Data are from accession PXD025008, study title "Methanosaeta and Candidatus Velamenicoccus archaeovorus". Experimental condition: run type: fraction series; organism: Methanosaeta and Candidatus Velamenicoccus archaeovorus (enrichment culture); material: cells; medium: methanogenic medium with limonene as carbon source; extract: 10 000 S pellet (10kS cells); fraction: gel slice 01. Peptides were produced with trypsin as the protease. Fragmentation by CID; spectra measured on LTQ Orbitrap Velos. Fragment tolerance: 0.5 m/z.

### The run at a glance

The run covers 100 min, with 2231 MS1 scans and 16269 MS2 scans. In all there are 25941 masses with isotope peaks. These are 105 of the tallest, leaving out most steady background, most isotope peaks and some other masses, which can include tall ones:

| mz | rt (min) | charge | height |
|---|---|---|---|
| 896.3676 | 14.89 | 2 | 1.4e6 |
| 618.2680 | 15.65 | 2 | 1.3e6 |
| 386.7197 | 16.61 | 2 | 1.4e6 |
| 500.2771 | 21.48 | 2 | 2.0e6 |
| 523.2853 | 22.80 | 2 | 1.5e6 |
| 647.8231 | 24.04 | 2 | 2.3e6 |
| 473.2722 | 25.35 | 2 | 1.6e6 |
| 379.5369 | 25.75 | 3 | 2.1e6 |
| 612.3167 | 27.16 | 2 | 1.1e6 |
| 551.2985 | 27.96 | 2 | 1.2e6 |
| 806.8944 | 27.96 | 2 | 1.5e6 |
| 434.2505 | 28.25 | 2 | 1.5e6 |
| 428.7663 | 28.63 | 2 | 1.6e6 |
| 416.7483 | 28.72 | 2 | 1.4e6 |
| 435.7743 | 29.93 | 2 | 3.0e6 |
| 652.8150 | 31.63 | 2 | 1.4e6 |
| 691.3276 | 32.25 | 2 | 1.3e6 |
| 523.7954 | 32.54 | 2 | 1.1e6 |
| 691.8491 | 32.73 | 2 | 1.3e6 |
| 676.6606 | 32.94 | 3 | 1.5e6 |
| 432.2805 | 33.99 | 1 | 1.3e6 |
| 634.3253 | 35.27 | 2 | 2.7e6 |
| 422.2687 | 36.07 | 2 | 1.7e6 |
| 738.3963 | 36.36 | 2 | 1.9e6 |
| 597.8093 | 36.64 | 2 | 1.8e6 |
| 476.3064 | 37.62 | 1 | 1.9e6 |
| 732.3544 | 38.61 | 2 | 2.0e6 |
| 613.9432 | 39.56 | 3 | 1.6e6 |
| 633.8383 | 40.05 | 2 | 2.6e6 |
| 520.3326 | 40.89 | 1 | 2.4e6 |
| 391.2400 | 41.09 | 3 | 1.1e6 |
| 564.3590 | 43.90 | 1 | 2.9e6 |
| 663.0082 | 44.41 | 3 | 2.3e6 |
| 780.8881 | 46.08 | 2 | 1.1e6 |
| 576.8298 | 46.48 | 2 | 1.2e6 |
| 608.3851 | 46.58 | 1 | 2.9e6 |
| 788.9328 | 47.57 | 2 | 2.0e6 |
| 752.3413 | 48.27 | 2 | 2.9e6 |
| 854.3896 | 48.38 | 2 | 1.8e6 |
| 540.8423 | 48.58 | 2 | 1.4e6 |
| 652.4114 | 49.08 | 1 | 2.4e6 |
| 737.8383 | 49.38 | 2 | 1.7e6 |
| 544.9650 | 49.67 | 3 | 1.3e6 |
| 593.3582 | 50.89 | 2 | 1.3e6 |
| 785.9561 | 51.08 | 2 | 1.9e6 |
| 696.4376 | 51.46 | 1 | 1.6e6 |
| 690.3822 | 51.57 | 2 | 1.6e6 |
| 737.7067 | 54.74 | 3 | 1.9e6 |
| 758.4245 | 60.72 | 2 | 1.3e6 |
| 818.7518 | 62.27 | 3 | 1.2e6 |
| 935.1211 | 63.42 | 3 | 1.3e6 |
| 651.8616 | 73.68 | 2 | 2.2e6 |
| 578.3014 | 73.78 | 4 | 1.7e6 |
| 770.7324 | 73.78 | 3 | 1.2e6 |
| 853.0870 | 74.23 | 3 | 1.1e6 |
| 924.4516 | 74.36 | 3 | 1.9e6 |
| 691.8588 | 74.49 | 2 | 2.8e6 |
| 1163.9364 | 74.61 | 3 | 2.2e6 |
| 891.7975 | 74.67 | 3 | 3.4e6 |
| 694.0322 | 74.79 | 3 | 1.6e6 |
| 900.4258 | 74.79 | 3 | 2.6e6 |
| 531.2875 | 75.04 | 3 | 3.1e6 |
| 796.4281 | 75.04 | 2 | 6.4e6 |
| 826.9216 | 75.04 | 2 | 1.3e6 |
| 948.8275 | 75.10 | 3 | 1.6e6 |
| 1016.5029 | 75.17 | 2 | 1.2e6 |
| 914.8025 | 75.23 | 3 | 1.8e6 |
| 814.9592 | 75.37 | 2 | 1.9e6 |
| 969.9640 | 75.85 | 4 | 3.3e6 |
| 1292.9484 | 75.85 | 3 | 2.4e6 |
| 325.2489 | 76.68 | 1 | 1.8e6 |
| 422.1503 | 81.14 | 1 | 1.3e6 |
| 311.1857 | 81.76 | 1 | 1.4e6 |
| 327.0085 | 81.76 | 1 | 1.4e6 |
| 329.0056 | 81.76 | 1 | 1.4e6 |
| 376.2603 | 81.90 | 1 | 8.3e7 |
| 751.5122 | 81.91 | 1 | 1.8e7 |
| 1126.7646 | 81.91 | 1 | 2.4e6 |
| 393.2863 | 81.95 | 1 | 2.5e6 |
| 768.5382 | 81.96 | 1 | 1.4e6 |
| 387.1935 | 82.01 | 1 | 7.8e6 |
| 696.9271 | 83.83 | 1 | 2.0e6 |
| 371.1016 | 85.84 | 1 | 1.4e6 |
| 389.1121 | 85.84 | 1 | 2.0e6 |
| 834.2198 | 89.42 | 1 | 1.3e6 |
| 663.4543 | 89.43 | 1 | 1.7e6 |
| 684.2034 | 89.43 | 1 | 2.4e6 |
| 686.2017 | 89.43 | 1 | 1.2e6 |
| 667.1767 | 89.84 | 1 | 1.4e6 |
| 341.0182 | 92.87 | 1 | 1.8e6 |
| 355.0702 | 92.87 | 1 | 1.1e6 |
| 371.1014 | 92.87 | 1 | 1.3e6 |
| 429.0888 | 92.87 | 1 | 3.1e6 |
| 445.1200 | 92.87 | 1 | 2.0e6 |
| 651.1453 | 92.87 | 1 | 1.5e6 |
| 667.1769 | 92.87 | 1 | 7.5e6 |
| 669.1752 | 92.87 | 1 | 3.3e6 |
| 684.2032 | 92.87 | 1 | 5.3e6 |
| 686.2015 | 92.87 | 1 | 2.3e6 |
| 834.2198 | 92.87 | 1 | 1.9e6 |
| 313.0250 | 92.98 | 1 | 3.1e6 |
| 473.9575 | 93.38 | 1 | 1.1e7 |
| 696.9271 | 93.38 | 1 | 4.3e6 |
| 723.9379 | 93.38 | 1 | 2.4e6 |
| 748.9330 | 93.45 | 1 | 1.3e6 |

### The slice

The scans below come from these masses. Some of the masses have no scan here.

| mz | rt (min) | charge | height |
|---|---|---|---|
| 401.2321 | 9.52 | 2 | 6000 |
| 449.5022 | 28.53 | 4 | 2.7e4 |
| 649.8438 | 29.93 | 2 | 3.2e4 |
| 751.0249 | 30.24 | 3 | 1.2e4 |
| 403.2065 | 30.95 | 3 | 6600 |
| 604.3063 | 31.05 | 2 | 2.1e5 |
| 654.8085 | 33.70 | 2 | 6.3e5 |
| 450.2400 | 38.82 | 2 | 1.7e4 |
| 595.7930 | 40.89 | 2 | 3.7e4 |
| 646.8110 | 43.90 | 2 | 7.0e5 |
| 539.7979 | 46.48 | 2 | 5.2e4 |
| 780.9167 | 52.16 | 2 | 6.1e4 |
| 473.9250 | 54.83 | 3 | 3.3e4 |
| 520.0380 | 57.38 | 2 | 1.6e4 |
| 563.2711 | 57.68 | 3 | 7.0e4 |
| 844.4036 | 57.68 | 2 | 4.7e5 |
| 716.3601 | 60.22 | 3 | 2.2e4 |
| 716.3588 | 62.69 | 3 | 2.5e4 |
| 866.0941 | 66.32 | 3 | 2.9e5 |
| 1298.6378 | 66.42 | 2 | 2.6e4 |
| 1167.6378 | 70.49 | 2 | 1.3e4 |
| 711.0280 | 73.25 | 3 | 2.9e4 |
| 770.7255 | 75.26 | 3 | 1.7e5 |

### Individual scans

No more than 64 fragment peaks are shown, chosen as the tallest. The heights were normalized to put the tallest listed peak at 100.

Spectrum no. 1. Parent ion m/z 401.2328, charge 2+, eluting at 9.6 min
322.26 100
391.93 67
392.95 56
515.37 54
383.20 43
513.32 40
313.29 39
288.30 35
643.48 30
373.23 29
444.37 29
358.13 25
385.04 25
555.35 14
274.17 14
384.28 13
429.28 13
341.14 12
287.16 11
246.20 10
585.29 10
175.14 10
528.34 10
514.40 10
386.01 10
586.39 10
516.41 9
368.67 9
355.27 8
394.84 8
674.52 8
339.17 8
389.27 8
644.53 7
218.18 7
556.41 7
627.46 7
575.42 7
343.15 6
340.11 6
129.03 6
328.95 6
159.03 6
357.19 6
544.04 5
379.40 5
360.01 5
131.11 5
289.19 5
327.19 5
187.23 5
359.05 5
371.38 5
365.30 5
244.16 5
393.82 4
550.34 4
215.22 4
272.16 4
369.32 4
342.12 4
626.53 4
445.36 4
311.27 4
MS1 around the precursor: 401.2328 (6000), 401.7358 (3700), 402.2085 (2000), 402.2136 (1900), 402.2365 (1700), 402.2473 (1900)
Potential peptides:
1) SAQAAVVR (99%)
Peak labels:
  131.11 a2
  159.03 b2
  175.14 y1
  274.17 y2
  287.16 b3
  322.26 y6^2
  341.14 b4-NH3
  355.27 y3-H2O
  358.13 b4
  359.05 b4 13C
  373.23 y3
  391.93 p-H2O^2
  429.28 b5
  444.37 y4
  445.36 y4 13C
  515.37 y5
  516.41 y5 13C
  528.34 b6
  627.46 b7
  643.48 y6
  644.53 y6 13C

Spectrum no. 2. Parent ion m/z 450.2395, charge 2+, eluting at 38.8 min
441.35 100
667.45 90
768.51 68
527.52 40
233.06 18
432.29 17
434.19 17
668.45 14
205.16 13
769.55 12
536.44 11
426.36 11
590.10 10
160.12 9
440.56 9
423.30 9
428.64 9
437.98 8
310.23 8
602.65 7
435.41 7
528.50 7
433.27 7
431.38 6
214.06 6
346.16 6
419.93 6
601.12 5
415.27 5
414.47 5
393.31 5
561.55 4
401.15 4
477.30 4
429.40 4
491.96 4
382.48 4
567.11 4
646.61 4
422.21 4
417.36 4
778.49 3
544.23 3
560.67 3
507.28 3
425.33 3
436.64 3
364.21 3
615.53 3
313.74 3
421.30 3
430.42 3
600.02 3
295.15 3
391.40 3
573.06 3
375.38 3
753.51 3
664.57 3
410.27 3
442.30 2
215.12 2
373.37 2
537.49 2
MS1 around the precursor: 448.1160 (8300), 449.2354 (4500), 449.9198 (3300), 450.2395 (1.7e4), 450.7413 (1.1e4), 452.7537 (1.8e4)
Potential peptides:
1) MTMIIYK (99%)
Peak labels:
  205.16 a2
  233.06 b2
  310.23 y2
  346.16 b3-H2O
  364.21 b3
  423.30 y3
  441.35 p-H2O^2
  477.30 b4
  536.44 y4
  537.49 y4 13C
  667.45 y5
  668.45 y5 13C
  753.51 b6
  768.51 y6
  769.55 y6 13C

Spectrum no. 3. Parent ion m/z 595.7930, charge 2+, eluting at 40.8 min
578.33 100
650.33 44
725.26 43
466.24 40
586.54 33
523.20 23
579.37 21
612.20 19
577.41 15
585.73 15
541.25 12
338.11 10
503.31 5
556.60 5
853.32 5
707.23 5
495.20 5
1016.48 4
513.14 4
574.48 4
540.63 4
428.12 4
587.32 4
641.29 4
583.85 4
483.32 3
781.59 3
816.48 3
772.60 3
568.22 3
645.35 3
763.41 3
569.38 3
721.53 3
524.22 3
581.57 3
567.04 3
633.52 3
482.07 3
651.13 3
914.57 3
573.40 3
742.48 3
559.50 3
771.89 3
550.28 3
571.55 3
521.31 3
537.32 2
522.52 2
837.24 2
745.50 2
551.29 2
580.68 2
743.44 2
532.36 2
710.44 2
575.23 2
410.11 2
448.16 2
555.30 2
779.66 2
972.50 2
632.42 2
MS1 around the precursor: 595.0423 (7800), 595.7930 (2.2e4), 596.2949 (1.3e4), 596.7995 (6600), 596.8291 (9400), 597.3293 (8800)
Potential peptides:
1) [Gln->pyro-Glu]-QNDSIAIQYR (99%)
Peak labels:
  338.11 y2
  410.11 b4-H2O
  428.12 b4
  448.16 y3-H2O
  466.24 y3
  523.20 b5-H2O
  541.25 b5
  586.54 p-H2O^2
  612.20 b6
  632.42 y5-H2O
  650.33 y5
  707.23 b7-H2O
  725.26 b7
  763.41 y6
  853.32 b8
  1016.48 b9

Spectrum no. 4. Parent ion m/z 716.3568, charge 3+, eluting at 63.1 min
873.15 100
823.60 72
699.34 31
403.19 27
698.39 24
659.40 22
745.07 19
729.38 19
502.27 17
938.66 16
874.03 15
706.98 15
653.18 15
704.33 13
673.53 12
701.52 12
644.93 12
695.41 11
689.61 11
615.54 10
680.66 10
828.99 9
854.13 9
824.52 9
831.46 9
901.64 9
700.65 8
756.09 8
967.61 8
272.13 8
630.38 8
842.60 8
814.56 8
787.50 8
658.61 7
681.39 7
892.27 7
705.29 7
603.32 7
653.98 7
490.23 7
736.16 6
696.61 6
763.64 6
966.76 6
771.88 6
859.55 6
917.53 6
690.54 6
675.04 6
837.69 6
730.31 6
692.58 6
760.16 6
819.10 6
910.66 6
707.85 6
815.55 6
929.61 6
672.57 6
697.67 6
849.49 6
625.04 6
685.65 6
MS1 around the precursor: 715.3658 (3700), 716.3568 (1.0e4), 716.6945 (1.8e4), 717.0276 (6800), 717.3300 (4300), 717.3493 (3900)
Potential peptides:
1) AVDM[Oxidation]LLQM[Oxidation]DQQINLVMPR (90%)
Peak labels:
  272.13 y2
  403.19 y3
  502.27 y4
  653.18 b11^2
  659.40 b6
  729.38 y6
  730.31 y6 13C
  745.07 y12^2
  787.50 b7
  823.60 b14^2
  842.60 y7
  873.15 b15^2
  938.66 b16^2

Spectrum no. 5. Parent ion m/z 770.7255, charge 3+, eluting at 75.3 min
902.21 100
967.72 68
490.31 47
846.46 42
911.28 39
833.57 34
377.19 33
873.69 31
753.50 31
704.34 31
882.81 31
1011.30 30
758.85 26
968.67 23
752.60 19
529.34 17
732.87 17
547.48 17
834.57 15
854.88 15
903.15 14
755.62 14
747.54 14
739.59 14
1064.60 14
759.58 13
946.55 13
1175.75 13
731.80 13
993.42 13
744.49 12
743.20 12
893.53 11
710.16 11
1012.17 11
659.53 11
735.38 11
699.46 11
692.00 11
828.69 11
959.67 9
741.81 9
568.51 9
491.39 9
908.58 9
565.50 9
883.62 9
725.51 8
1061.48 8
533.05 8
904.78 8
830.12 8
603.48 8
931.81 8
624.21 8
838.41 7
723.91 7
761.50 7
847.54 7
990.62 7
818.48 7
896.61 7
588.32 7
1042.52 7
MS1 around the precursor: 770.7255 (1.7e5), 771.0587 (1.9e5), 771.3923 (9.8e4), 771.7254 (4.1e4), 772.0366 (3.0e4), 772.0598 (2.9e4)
Potential peptides:
1) FAQTVAEVFAANDIETILSDR (99%)
Peak labels:
  377.19 y3
  490.31 y4
  491.39 y4 13C
  529.34 b5-H2O
  533.05 b10^2
  547.48 b5
  568.51 b11^2
  588.32 y10^2
  603.48 y5
  624.21 y11^2
  659.53 y12^2
  704.34 y6
  723.91 y13-H2O^2
  732.87 y13^2
  739.59 b14^2
  747.54 b7
  818.48 a8
  833.57 y7
  834.57 y7 13C
  846.46 b8
  847.54 b8 13C
  854.88 b16^2
  882.81 y16^2
  902.21 b17-H2O^2
  911.28 b17^2
  946.55 y8
  967.72 b18^2
  993.42 b9
  1011.30 b19^2
  1061.48 y9
  1064.60 b10
  1175.75 y10

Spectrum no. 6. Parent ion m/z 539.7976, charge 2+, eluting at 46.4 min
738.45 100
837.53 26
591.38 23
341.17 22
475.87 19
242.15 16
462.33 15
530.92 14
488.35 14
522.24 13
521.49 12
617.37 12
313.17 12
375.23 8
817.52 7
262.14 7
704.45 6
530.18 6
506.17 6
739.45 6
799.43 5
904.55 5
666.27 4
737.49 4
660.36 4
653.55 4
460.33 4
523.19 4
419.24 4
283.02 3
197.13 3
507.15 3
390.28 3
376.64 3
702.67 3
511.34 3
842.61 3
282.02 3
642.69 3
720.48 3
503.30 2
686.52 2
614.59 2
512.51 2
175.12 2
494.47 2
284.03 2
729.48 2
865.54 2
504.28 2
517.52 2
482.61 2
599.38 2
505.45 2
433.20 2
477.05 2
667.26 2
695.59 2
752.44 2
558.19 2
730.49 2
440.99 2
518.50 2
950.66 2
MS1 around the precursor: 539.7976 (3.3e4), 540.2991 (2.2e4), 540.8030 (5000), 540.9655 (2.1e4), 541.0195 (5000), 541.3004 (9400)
Potential peptides:
1) GALVFESISR (99%)
Peak labels:
  175.12 y1
  242.15 b3
  262.14 y2
  313.17 a4
  341.17 b4
  375.23 y3
  419.24 y7^2
  460.33 a5
  462.33 y4
  475.87 y8^2
  488.35 b5
  511.34 y9^2
  530.92 p-H2O^2
  591.38 y5
  599.38 b6-H2O
  617.37 b6
  704.45 b7
  720.48 y6-H2O
  738.45 y6
  739.45 y6 13C
  799.43 b8-H2O
  817.52 b8
  837.53 y7
  904.55 b9

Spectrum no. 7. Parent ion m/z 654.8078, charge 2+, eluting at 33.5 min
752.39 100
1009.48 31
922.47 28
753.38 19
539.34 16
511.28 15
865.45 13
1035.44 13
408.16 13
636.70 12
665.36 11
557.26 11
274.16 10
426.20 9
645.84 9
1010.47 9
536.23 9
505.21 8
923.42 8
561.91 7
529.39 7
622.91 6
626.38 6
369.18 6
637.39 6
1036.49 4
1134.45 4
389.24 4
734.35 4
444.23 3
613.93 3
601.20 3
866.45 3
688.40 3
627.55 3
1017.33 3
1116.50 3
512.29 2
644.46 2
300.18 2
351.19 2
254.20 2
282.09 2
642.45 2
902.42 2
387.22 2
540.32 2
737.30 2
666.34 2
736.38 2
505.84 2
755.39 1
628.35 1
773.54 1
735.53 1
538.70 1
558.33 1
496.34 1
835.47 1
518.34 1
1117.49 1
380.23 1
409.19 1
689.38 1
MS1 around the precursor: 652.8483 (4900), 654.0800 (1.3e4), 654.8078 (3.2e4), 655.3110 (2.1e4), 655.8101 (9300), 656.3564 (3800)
Potential peptides:
1) EGISGISEM[Oxidation]DVR (99%)
Peak labels:
  274.16 y2
  282.09 b3-H2O
  300.18 b3
  369.18 b4-H2O
  387.22 b4
  389.24 y3
  426.20 b5-H2O
  444.23 b5
  505.21 y9^2
  529.39 a6
  536.23 y4
  539.34 b6-H2O
  557.26 b6
  558.33 b6 13C
  561.91 y10^2
  626.38 b7-H2O
  627.55 b7-H2O 13C
  644.46 b7
  645.84 p-H2O^2
  665.36 y5
  666.34 y5 13C
  734.35 y6-H2O
  735.53 y6-H2O 13C
  752.39 y6
  753.38 y6 13C
  755.39 b8-H2O
  865.45 y7
  866.45 y7 13C
  902.42 b9-H2O
  922.47 y8
  923.42 y8 13C
  1009.48 y9
  1010.47 y9 13C
  1035.44 b10
  1036.49 b10 13C
  1116.50 b11-H2O
  1117.49 b11-H2O 13C
  1134.45 b11

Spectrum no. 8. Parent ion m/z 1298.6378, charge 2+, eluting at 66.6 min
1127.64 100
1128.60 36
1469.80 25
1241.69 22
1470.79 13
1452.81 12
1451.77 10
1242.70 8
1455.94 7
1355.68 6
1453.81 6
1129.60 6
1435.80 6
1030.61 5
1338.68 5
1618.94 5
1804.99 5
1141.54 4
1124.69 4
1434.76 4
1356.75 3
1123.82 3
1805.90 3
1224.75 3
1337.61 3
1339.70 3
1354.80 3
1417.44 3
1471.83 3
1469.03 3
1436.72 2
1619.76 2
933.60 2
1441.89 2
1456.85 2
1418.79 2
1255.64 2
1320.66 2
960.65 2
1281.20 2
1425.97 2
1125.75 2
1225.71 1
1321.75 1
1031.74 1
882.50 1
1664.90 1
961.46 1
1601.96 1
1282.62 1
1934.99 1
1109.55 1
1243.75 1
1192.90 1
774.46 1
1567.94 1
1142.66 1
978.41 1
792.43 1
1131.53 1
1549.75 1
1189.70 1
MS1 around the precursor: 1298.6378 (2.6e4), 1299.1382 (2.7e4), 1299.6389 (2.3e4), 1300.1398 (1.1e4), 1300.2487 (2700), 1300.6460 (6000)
Potential peptides:
1) YNITNSVWYTLNPPPSSVTTDAR (90%)
Peak labels:
  933.60 y9
  1030.61 y10
  1031.74 y10 13C
  1124.69 b9-NH3
  1125.75 b9-NH3 13C
  1127.64 y11
  1128.60 y11 13C
  1141.54 b9
  1142.66 b9 13C
  1241.69 y12
  1242.70 b10
  1243.75 b10 13C
  1338.68 b11-NH3
  1339.70 b11-NH3 13C
  1354.80 y13
  1355.68 b11
  1356.75 b11 13C
  1451.77 b12-H2O
  1452.81 b12-NH3
  1453.81 b12-NH3 13C
  1455.94 y14
  1456.85 y14 13C
  1469.80 b12
  1470.79 b12 13C
  1618.94 y15
  1619.76 y15 13C
  1804.99 y16
  1805.90 y16 13C
  1934.99 b17

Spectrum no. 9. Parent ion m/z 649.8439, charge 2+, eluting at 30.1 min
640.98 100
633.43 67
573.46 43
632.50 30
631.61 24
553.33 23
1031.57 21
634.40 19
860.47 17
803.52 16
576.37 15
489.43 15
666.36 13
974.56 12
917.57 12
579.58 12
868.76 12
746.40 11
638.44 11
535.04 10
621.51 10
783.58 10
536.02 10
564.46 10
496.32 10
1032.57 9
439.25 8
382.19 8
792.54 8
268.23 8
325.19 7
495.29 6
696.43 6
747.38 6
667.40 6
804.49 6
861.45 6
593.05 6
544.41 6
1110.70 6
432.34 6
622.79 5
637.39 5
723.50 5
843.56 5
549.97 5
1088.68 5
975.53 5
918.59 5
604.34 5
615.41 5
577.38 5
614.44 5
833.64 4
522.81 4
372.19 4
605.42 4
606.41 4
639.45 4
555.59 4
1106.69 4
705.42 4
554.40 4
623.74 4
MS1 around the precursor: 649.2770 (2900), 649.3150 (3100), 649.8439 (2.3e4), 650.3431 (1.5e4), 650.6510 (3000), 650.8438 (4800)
Potential peptides: not identified

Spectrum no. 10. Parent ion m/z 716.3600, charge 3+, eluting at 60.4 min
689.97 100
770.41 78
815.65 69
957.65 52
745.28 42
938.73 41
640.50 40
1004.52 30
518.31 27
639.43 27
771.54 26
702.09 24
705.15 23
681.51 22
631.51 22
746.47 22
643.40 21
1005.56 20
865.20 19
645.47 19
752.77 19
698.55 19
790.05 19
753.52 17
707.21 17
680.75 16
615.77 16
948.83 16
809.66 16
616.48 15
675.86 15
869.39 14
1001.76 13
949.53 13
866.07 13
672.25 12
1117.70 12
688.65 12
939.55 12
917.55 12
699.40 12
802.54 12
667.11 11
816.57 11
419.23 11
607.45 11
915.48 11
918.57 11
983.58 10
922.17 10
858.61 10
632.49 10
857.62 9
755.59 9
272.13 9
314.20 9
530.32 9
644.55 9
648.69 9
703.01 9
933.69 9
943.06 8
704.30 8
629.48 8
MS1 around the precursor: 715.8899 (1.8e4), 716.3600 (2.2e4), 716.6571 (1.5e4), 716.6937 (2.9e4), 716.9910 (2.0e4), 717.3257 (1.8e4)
Potential peptides:
1) AVDMLLQM[Oxidation]DQQINLVM[Oxidation]PR (99%)
Peak labels:
  272.13 y2
  419.23 y3
  518.31 y4
  530.32 b5
  631.51 y5
  632.49 y5 13C
  643.40 b6
  644.55 b6 13C
  645.47 b11^2
  702.09 b12^2
  745.28 y6
  746.47 y6 13C
  809.66 y13^2
  815.65 b14^2
  858.61 y7
  865.20 b15^2
  938.73 b16^2

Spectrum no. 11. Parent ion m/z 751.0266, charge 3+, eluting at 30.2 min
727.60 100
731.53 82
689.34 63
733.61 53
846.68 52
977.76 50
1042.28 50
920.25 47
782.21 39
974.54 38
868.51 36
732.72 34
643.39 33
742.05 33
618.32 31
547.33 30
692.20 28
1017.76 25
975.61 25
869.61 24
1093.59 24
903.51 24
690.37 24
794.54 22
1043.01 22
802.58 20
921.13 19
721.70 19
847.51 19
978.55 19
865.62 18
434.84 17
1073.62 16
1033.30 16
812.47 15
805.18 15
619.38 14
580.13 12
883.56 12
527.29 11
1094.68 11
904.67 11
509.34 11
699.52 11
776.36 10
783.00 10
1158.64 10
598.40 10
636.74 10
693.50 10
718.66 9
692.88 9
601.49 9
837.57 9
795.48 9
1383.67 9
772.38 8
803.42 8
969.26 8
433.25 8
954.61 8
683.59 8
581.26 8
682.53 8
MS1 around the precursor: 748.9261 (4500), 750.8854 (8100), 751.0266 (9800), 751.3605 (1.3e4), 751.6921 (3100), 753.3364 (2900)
Potential peptides:
1) APEDFETPRDPQPQPAQEAK (99%)
Peak labels:
  434.84 y8^2
  547.33 y10^2
  580.13 b10^2
  643.39 y6
  689.34 b6
  690.37 b6 13C
  727.60 y19^3
  731.53 y13^2
  772.38 b7-H2O
  782.21 y14^2
  805.18 b14^2
  837.57 y15-H2O^2
  846.68 y15^2
  868.51 y8
  869.61 y8 13C
  920.25 y16^2
  977.76 y17^2
  1017.76 b18^2
  1042.28 y18^2
  1093.59 y10
  1094.68 y10 13C
  1158.64 b10
  1383.67 b12

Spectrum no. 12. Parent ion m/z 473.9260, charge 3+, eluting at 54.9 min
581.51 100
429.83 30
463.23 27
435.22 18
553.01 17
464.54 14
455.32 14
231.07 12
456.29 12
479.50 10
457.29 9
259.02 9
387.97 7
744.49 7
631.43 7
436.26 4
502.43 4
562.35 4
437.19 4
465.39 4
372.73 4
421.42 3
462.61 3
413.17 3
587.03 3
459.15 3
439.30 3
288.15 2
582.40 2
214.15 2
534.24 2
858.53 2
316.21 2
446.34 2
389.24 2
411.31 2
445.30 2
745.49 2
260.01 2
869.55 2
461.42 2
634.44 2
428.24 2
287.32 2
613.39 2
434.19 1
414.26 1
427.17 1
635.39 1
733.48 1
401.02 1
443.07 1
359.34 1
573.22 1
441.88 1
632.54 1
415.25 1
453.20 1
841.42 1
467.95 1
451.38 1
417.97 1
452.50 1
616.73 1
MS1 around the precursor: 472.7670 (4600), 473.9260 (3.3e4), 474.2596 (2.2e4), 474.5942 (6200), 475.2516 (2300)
Potential peptides: no confident match

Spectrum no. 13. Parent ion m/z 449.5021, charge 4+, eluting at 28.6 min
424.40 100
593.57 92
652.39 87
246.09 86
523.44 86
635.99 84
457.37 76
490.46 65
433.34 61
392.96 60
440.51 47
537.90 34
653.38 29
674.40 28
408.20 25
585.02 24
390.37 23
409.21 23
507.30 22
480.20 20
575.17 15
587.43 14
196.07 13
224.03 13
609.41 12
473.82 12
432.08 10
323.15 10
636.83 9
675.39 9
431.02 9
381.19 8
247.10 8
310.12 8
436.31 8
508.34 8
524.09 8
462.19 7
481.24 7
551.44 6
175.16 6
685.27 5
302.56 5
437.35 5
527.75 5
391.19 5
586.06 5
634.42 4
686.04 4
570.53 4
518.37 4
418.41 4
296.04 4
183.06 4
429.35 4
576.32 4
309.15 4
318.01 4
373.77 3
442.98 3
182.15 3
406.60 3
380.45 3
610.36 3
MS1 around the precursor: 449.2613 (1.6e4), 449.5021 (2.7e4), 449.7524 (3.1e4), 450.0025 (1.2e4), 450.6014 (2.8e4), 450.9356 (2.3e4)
Potential peptides:
1) QVVVVPVKAEHEAYAR (99%)
Peak labels:
  175.16 y1
  246.09 y2
  309.15 b3-H2O
  310.12 b3-NH3
  408.20 b4-H2O
  424.40 y11^3
  457.37 y12^3
  462.19 y4-H2O
  473.82 y8^2
  480.20 y4
  481.24 y4 13C
  490.46 y13^3
  507.30 b5-H2O
  523.44 y14^3
  537.90 y9^2
  585.02 b11-H2O^2
  587.43 y10^2
  609.41 y5
  610.36 y5 13C
  635.99 y11^2

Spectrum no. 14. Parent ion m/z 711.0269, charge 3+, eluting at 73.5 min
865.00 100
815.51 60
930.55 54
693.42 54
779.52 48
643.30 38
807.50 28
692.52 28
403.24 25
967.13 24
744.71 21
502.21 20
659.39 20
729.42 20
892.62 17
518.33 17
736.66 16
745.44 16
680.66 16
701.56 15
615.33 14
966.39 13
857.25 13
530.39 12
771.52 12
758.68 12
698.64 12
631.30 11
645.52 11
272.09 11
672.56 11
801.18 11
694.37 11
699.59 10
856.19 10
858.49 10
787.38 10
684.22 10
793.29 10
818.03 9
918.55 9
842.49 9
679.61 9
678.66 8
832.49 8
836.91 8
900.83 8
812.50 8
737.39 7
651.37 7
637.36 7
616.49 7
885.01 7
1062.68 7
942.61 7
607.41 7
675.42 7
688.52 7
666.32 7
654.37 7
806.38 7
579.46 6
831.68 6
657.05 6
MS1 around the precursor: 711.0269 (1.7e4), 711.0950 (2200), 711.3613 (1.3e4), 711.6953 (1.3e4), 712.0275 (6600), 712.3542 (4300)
Compared with scan 4, the neutral mass is about 15.99 Da lighter. Shared peaks include that scan's y2, y3, y4, y6 and y7. Moved by the same mass, divided by the ion's charge: that scan's b6 to 643.30, b7 to 771.52, b11^2 to 645.52, b14^2 to 815.51, b15^2 to 865.00.
Potential peptides:
1) AVDMLLQM[Oxidation]DQQINLVMPR (90%)
2) AVDM[Oxidation]LLQMDQQINLVMPR (5%)
The peaks do not settle the modification site.
Peak labels, assuming the first:
  272.09 y2
  403.24 y3
  502.21 y4
  530.39 b5
  607.41 y10^2
  615.33 y5
  616.49 y5 13C
  643.30 b6
  645.52 b11^2
  729.42 y6
  771.52 b7
  806.38 b14-H2O^2
  815.51 b14^2
  842.49 y7
  865.00 b15^2
  918.55 b8
  930.55 b16^2

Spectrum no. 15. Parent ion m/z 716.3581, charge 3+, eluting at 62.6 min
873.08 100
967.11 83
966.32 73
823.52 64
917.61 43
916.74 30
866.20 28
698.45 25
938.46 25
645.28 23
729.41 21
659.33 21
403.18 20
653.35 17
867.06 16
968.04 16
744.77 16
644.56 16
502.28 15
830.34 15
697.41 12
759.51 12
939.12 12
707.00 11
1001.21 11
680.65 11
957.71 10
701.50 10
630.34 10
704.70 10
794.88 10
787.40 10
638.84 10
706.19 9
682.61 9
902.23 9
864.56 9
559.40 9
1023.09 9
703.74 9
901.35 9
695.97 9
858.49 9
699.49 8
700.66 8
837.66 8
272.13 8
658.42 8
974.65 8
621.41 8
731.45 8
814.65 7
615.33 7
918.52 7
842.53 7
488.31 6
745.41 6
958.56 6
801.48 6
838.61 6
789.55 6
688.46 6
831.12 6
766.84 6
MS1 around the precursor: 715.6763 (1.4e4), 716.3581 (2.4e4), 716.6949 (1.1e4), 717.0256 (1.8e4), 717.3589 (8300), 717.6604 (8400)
Same precursor as scan 4 and at about the same time. Shared peaks include that scan's b15^2, b16^2, y2, y3, y4, y6, y7 and y12^2.
Potential peptides:
1) AVDM[Oxidation]LLQM[Oxidation]DQQINLVMPR (99%)
Peak labels:
  272.13 y2
  403.18 y3
  502.28 y4
  615.33 y5
  653.35 b11^2
  659.33 b6
  729.41 y6
  744.77 y12^2
  766.84 b13^2
  787.40 b7
  801.48 y13^2
  823.52 b14^2
  842.53 y7
  873.08 b15^2
  938.46 b16^2

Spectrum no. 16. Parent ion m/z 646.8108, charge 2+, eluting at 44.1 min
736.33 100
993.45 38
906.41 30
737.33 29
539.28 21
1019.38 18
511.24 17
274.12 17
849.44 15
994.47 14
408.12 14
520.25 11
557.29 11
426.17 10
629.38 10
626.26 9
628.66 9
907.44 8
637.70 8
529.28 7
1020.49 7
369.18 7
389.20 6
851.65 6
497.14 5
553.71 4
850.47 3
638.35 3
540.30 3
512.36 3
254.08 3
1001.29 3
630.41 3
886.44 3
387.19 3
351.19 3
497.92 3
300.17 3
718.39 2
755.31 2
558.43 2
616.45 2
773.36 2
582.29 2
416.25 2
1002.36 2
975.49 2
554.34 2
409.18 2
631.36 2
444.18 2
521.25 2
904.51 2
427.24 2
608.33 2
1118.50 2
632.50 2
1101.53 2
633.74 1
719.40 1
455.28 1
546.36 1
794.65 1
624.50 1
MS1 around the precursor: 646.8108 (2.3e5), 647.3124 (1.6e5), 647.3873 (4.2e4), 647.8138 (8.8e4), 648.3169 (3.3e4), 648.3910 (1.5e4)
Against scan 7, this peptide measures about 15.99 Da lighter. The peaks in common include that scan's b3, b4, b6, y2 and y3. Moved by the same mass: scan 7's b10 to 1019.38, b11 to 1118.50, y4 to 520.25, y6 to 736.33, y7 to 849.44.
Potential peptides:
1) EGISGISEMDVR (99%)
Peak labels:
  274.12 y2
  300.17 b3
  369.18 b4-H2O
  387.19 b4
  389.20 y3
  416.25 a5
  426.17 b5-H2O
  427.24 b5-H2O 13C
  497.14 y9^2
  520.25 y4
  521.25 y4 13C
  529.28 a6
  539.28 b6-H2O
  553.71 y10^2
  557.29 b6
  558.43 b6 13C
  582.29 y11^2
  626.26 b7-H2O
  637.70 p-H2O^2
  718.39 y6-H2O
  719.40 y6-H2O 13C
  736.33 y6
  737.33 y6 13C
  755.31 b8-H2O
  773.36 b8
  849.44 y7
  850.47 y7 13C
  886.44 b9-H2O
  906.41 y8
  907.44 y8 13C
  993.45 y9
  994.47 y9 13C
  1019.38 b10
  1020.49 b10 13C
  1118.50 b11

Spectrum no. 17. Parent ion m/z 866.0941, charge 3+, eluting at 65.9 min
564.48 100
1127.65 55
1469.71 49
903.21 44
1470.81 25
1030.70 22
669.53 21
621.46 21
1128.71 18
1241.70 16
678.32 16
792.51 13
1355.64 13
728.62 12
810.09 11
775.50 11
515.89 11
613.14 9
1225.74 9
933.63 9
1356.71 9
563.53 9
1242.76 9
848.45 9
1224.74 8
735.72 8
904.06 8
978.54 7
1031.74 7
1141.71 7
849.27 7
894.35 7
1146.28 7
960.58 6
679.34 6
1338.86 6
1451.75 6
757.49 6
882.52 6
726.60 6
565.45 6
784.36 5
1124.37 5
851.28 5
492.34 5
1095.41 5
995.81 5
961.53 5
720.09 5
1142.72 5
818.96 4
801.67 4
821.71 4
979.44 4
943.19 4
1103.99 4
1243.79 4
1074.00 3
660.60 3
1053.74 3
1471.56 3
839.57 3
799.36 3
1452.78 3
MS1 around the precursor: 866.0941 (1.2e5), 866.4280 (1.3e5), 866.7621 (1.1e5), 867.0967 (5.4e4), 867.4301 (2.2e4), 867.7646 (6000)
Same neutral mass as scan 8, in a different charge state. Shared peaks include that scan's b9, b11, b12, y9, y10, y11 and y12.
Potential peptides:
1) YNITNSVWYTLNPPPSSVTTDAR (99%)
Peak labels:
  492.34 b4
  515.89 y10^2
  563.53 y5
  564.48 y11^2
  621.46 y12^2
  678.32 y13^2 or b11^2
  726.60 b12-H2O^2
  728.62 y14^2
  735.72 b12^2
  792.51 b7
  810.09 y15^2
  903.21 y16^2
  933.63 y9
  960.58 b8-H2O
  978.54 b8
  979.44 b8 13C
  1030.70 y10
  1031.74 y10 13C
  1127.65 y11
  1128.71 y11 13C
  1141.71 b9
  1142.72 b9 13C
  1224.74 b10-H2O or y12-NH3
  1225.74 b10-NH3
  1241.70 y12
  1355.64 b11
  1356.71 b11 13C
  1469.71 b12
  1470.81 b12 13C

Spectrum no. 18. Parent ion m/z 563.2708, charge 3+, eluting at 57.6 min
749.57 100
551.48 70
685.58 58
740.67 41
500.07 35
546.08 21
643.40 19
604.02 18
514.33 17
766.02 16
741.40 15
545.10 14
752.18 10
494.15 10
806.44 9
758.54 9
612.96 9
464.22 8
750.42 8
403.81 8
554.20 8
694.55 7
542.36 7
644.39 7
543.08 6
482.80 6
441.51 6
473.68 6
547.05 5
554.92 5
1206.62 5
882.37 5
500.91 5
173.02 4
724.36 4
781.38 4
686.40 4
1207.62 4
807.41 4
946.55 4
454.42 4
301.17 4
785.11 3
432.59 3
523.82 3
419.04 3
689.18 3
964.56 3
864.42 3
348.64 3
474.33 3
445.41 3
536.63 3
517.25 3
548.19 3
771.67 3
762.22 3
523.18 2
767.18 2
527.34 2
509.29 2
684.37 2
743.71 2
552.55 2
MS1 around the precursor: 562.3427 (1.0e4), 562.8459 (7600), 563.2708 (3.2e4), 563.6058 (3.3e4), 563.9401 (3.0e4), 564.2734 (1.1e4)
Potential peptides:
1) TAQYPYGTYTTFFK (99%)
Peak labels:
  173.02 b2
  301.17 b3
  454.42 y7^2
  464.22 b4
  482.80 y8^2
  514.33 b9-H2O^2
  542.36 y4
  604.02 y10-H2O^2
  612.96 y10^2
  643.40 y5
  644.39 y5 13C
  685.58 y11-H2O^2
  694.55 y11^2
  724.36 b6
  749.57 y12-H2O^2
  758.54 y12^2
  781.38 b7
  806.44 y6
  807.41 y6 13C
  864.42 b8-H2O
  882.37 b8
  964.56 y8

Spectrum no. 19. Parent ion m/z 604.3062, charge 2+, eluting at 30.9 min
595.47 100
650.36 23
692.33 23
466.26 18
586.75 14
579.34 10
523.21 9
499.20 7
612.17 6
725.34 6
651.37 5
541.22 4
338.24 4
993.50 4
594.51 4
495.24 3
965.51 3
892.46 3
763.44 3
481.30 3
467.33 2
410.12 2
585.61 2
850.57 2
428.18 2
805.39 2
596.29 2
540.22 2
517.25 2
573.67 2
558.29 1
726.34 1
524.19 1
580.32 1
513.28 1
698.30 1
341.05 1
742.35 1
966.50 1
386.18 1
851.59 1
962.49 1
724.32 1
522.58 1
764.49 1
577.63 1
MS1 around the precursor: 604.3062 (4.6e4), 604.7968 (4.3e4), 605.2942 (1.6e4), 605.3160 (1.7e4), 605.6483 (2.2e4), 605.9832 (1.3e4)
Against scan 3, the neutral mass is about 17.03 Da heavier. Shared peaks include that scan's y2, y3, y5 and y6. Shifted by that mass: scan 3's b5 to 558.29, b7 to 742.35.
Potential peptides:
1) QNDSIAIQYR (99%)
Peak labels:
  338.24 y2
  428.18 b4-NH3
  466.26 y3
  467.33 y3 13C
  540.22 b5-H2O
  541.22 b5-NH3
  558.29 b5
  579.34 y4
  580.32 y4 13C
  595.47 p-H2O^2
  650.36 y5
  651.37 y5 13C
  725.34 b7-NH3
  726.34 b7-NH3 13C
  742.35 b7
  763.44 y6
  764.49 y6 13C
  850.57 y7
  851.59 y7 13C
  965.51 y8
  966.50 y8 13C

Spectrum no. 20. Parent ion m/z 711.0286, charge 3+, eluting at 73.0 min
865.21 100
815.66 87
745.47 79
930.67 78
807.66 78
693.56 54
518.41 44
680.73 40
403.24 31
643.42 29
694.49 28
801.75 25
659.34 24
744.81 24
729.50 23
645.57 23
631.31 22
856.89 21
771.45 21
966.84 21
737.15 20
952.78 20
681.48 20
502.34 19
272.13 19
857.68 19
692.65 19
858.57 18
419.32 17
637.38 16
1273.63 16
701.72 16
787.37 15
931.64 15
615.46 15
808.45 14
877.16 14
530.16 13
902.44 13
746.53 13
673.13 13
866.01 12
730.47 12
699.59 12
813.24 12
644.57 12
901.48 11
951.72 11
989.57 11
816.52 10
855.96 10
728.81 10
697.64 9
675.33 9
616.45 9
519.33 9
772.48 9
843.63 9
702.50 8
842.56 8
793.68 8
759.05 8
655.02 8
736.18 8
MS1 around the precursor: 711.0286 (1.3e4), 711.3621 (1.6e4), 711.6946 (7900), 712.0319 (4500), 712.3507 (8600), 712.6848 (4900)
Same precursor as scan 14. A modification may sit on another residue here, which would move the fragments between the two sites. Recurring here: scan 14's b5, b6, b7, b16^2 and y2.
Potential peptides:
1) AVDMLLQMDQQINLVM[Oxidation]PR (98%)
Peak labels:
  272.13 y2
  419.32 y3
  502.34 a5
  518.41 y4
  519.33 y4 13C
  530.16 b5
  615.46 y10^2 or a6
  631.31 y5
  637.38 b11^2
  643.42 b6
  644.57 b6 13C
  680.73 y11^2
  693.56 b12^2
  736.18 y12-H2O^2
  744.81 y12^2
  745.47 y6
  746.53 y6 13C
  771.45 b7
  772.48 b7 13C
  801.75 y13^2
  807.66 b14^2
  856.89 b15^2
  902.44 b8
  930.67 b16^2
  1273.63 b11

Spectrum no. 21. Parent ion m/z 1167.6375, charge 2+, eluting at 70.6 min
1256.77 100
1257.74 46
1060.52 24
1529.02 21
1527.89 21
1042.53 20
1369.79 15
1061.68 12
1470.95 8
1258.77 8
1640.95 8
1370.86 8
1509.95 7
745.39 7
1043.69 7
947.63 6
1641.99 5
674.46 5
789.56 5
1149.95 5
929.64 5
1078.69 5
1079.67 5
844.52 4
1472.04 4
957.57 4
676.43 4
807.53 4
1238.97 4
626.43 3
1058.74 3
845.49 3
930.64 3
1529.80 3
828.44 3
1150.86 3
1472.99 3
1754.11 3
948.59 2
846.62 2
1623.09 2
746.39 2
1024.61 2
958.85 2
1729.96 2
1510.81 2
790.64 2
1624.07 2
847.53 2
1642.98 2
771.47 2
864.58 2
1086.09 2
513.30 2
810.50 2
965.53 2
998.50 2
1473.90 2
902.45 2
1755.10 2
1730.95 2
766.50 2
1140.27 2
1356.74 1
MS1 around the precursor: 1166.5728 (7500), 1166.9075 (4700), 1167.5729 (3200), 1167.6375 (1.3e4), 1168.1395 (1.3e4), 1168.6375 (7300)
Potential peptides: none found

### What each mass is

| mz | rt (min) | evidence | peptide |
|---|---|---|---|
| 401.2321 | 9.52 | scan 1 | SAQAAVVR |
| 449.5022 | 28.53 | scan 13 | QVVVVPVKAEHEAYAR |
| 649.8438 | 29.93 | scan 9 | not assigned |
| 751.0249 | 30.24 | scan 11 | APEDFETPRDPQPQPAQEAK |
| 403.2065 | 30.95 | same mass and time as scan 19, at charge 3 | QNDSIAIQYR |
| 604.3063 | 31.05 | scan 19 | QNDSIAIQYR |
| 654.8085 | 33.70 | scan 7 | EGISGISEM[Oxidation]DVR |
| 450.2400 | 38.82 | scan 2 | MTMIIYK |
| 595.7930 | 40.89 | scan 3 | [Gln->pyro-Glu]-QNDSIAIQYR |
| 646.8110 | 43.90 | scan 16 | EGISGISEMDVR |
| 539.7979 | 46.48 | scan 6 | GALVFESISR |
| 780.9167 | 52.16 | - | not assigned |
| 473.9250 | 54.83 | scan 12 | not assigned |
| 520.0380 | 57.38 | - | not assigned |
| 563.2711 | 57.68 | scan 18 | TAQYPYGTYTTFFK |
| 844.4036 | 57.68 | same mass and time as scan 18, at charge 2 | TAQYPYGTYTTFFK |
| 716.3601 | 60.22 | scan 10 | AVDMLLQM[Oxidation]DQQINLVM[Oxidation]PR |
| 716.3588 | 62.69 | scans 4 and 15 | AVDM[Oxidation]LLQM[Oxidation]DQQINLVMPR |
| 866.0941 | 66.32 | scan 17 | YNITNSVWYTLNPPPSSVTTDAR |
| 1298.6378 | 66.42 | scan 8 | YNITNSVWYTLNPPPSSVTTDAR |
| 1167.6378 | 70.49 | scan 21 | not assigned |
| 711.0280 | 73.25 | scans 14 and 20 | AVDMLLQMDQQINLVM[Oxidation]PR |
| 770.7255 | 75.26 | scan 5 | FAQTVAEVFAANDIETILSDR |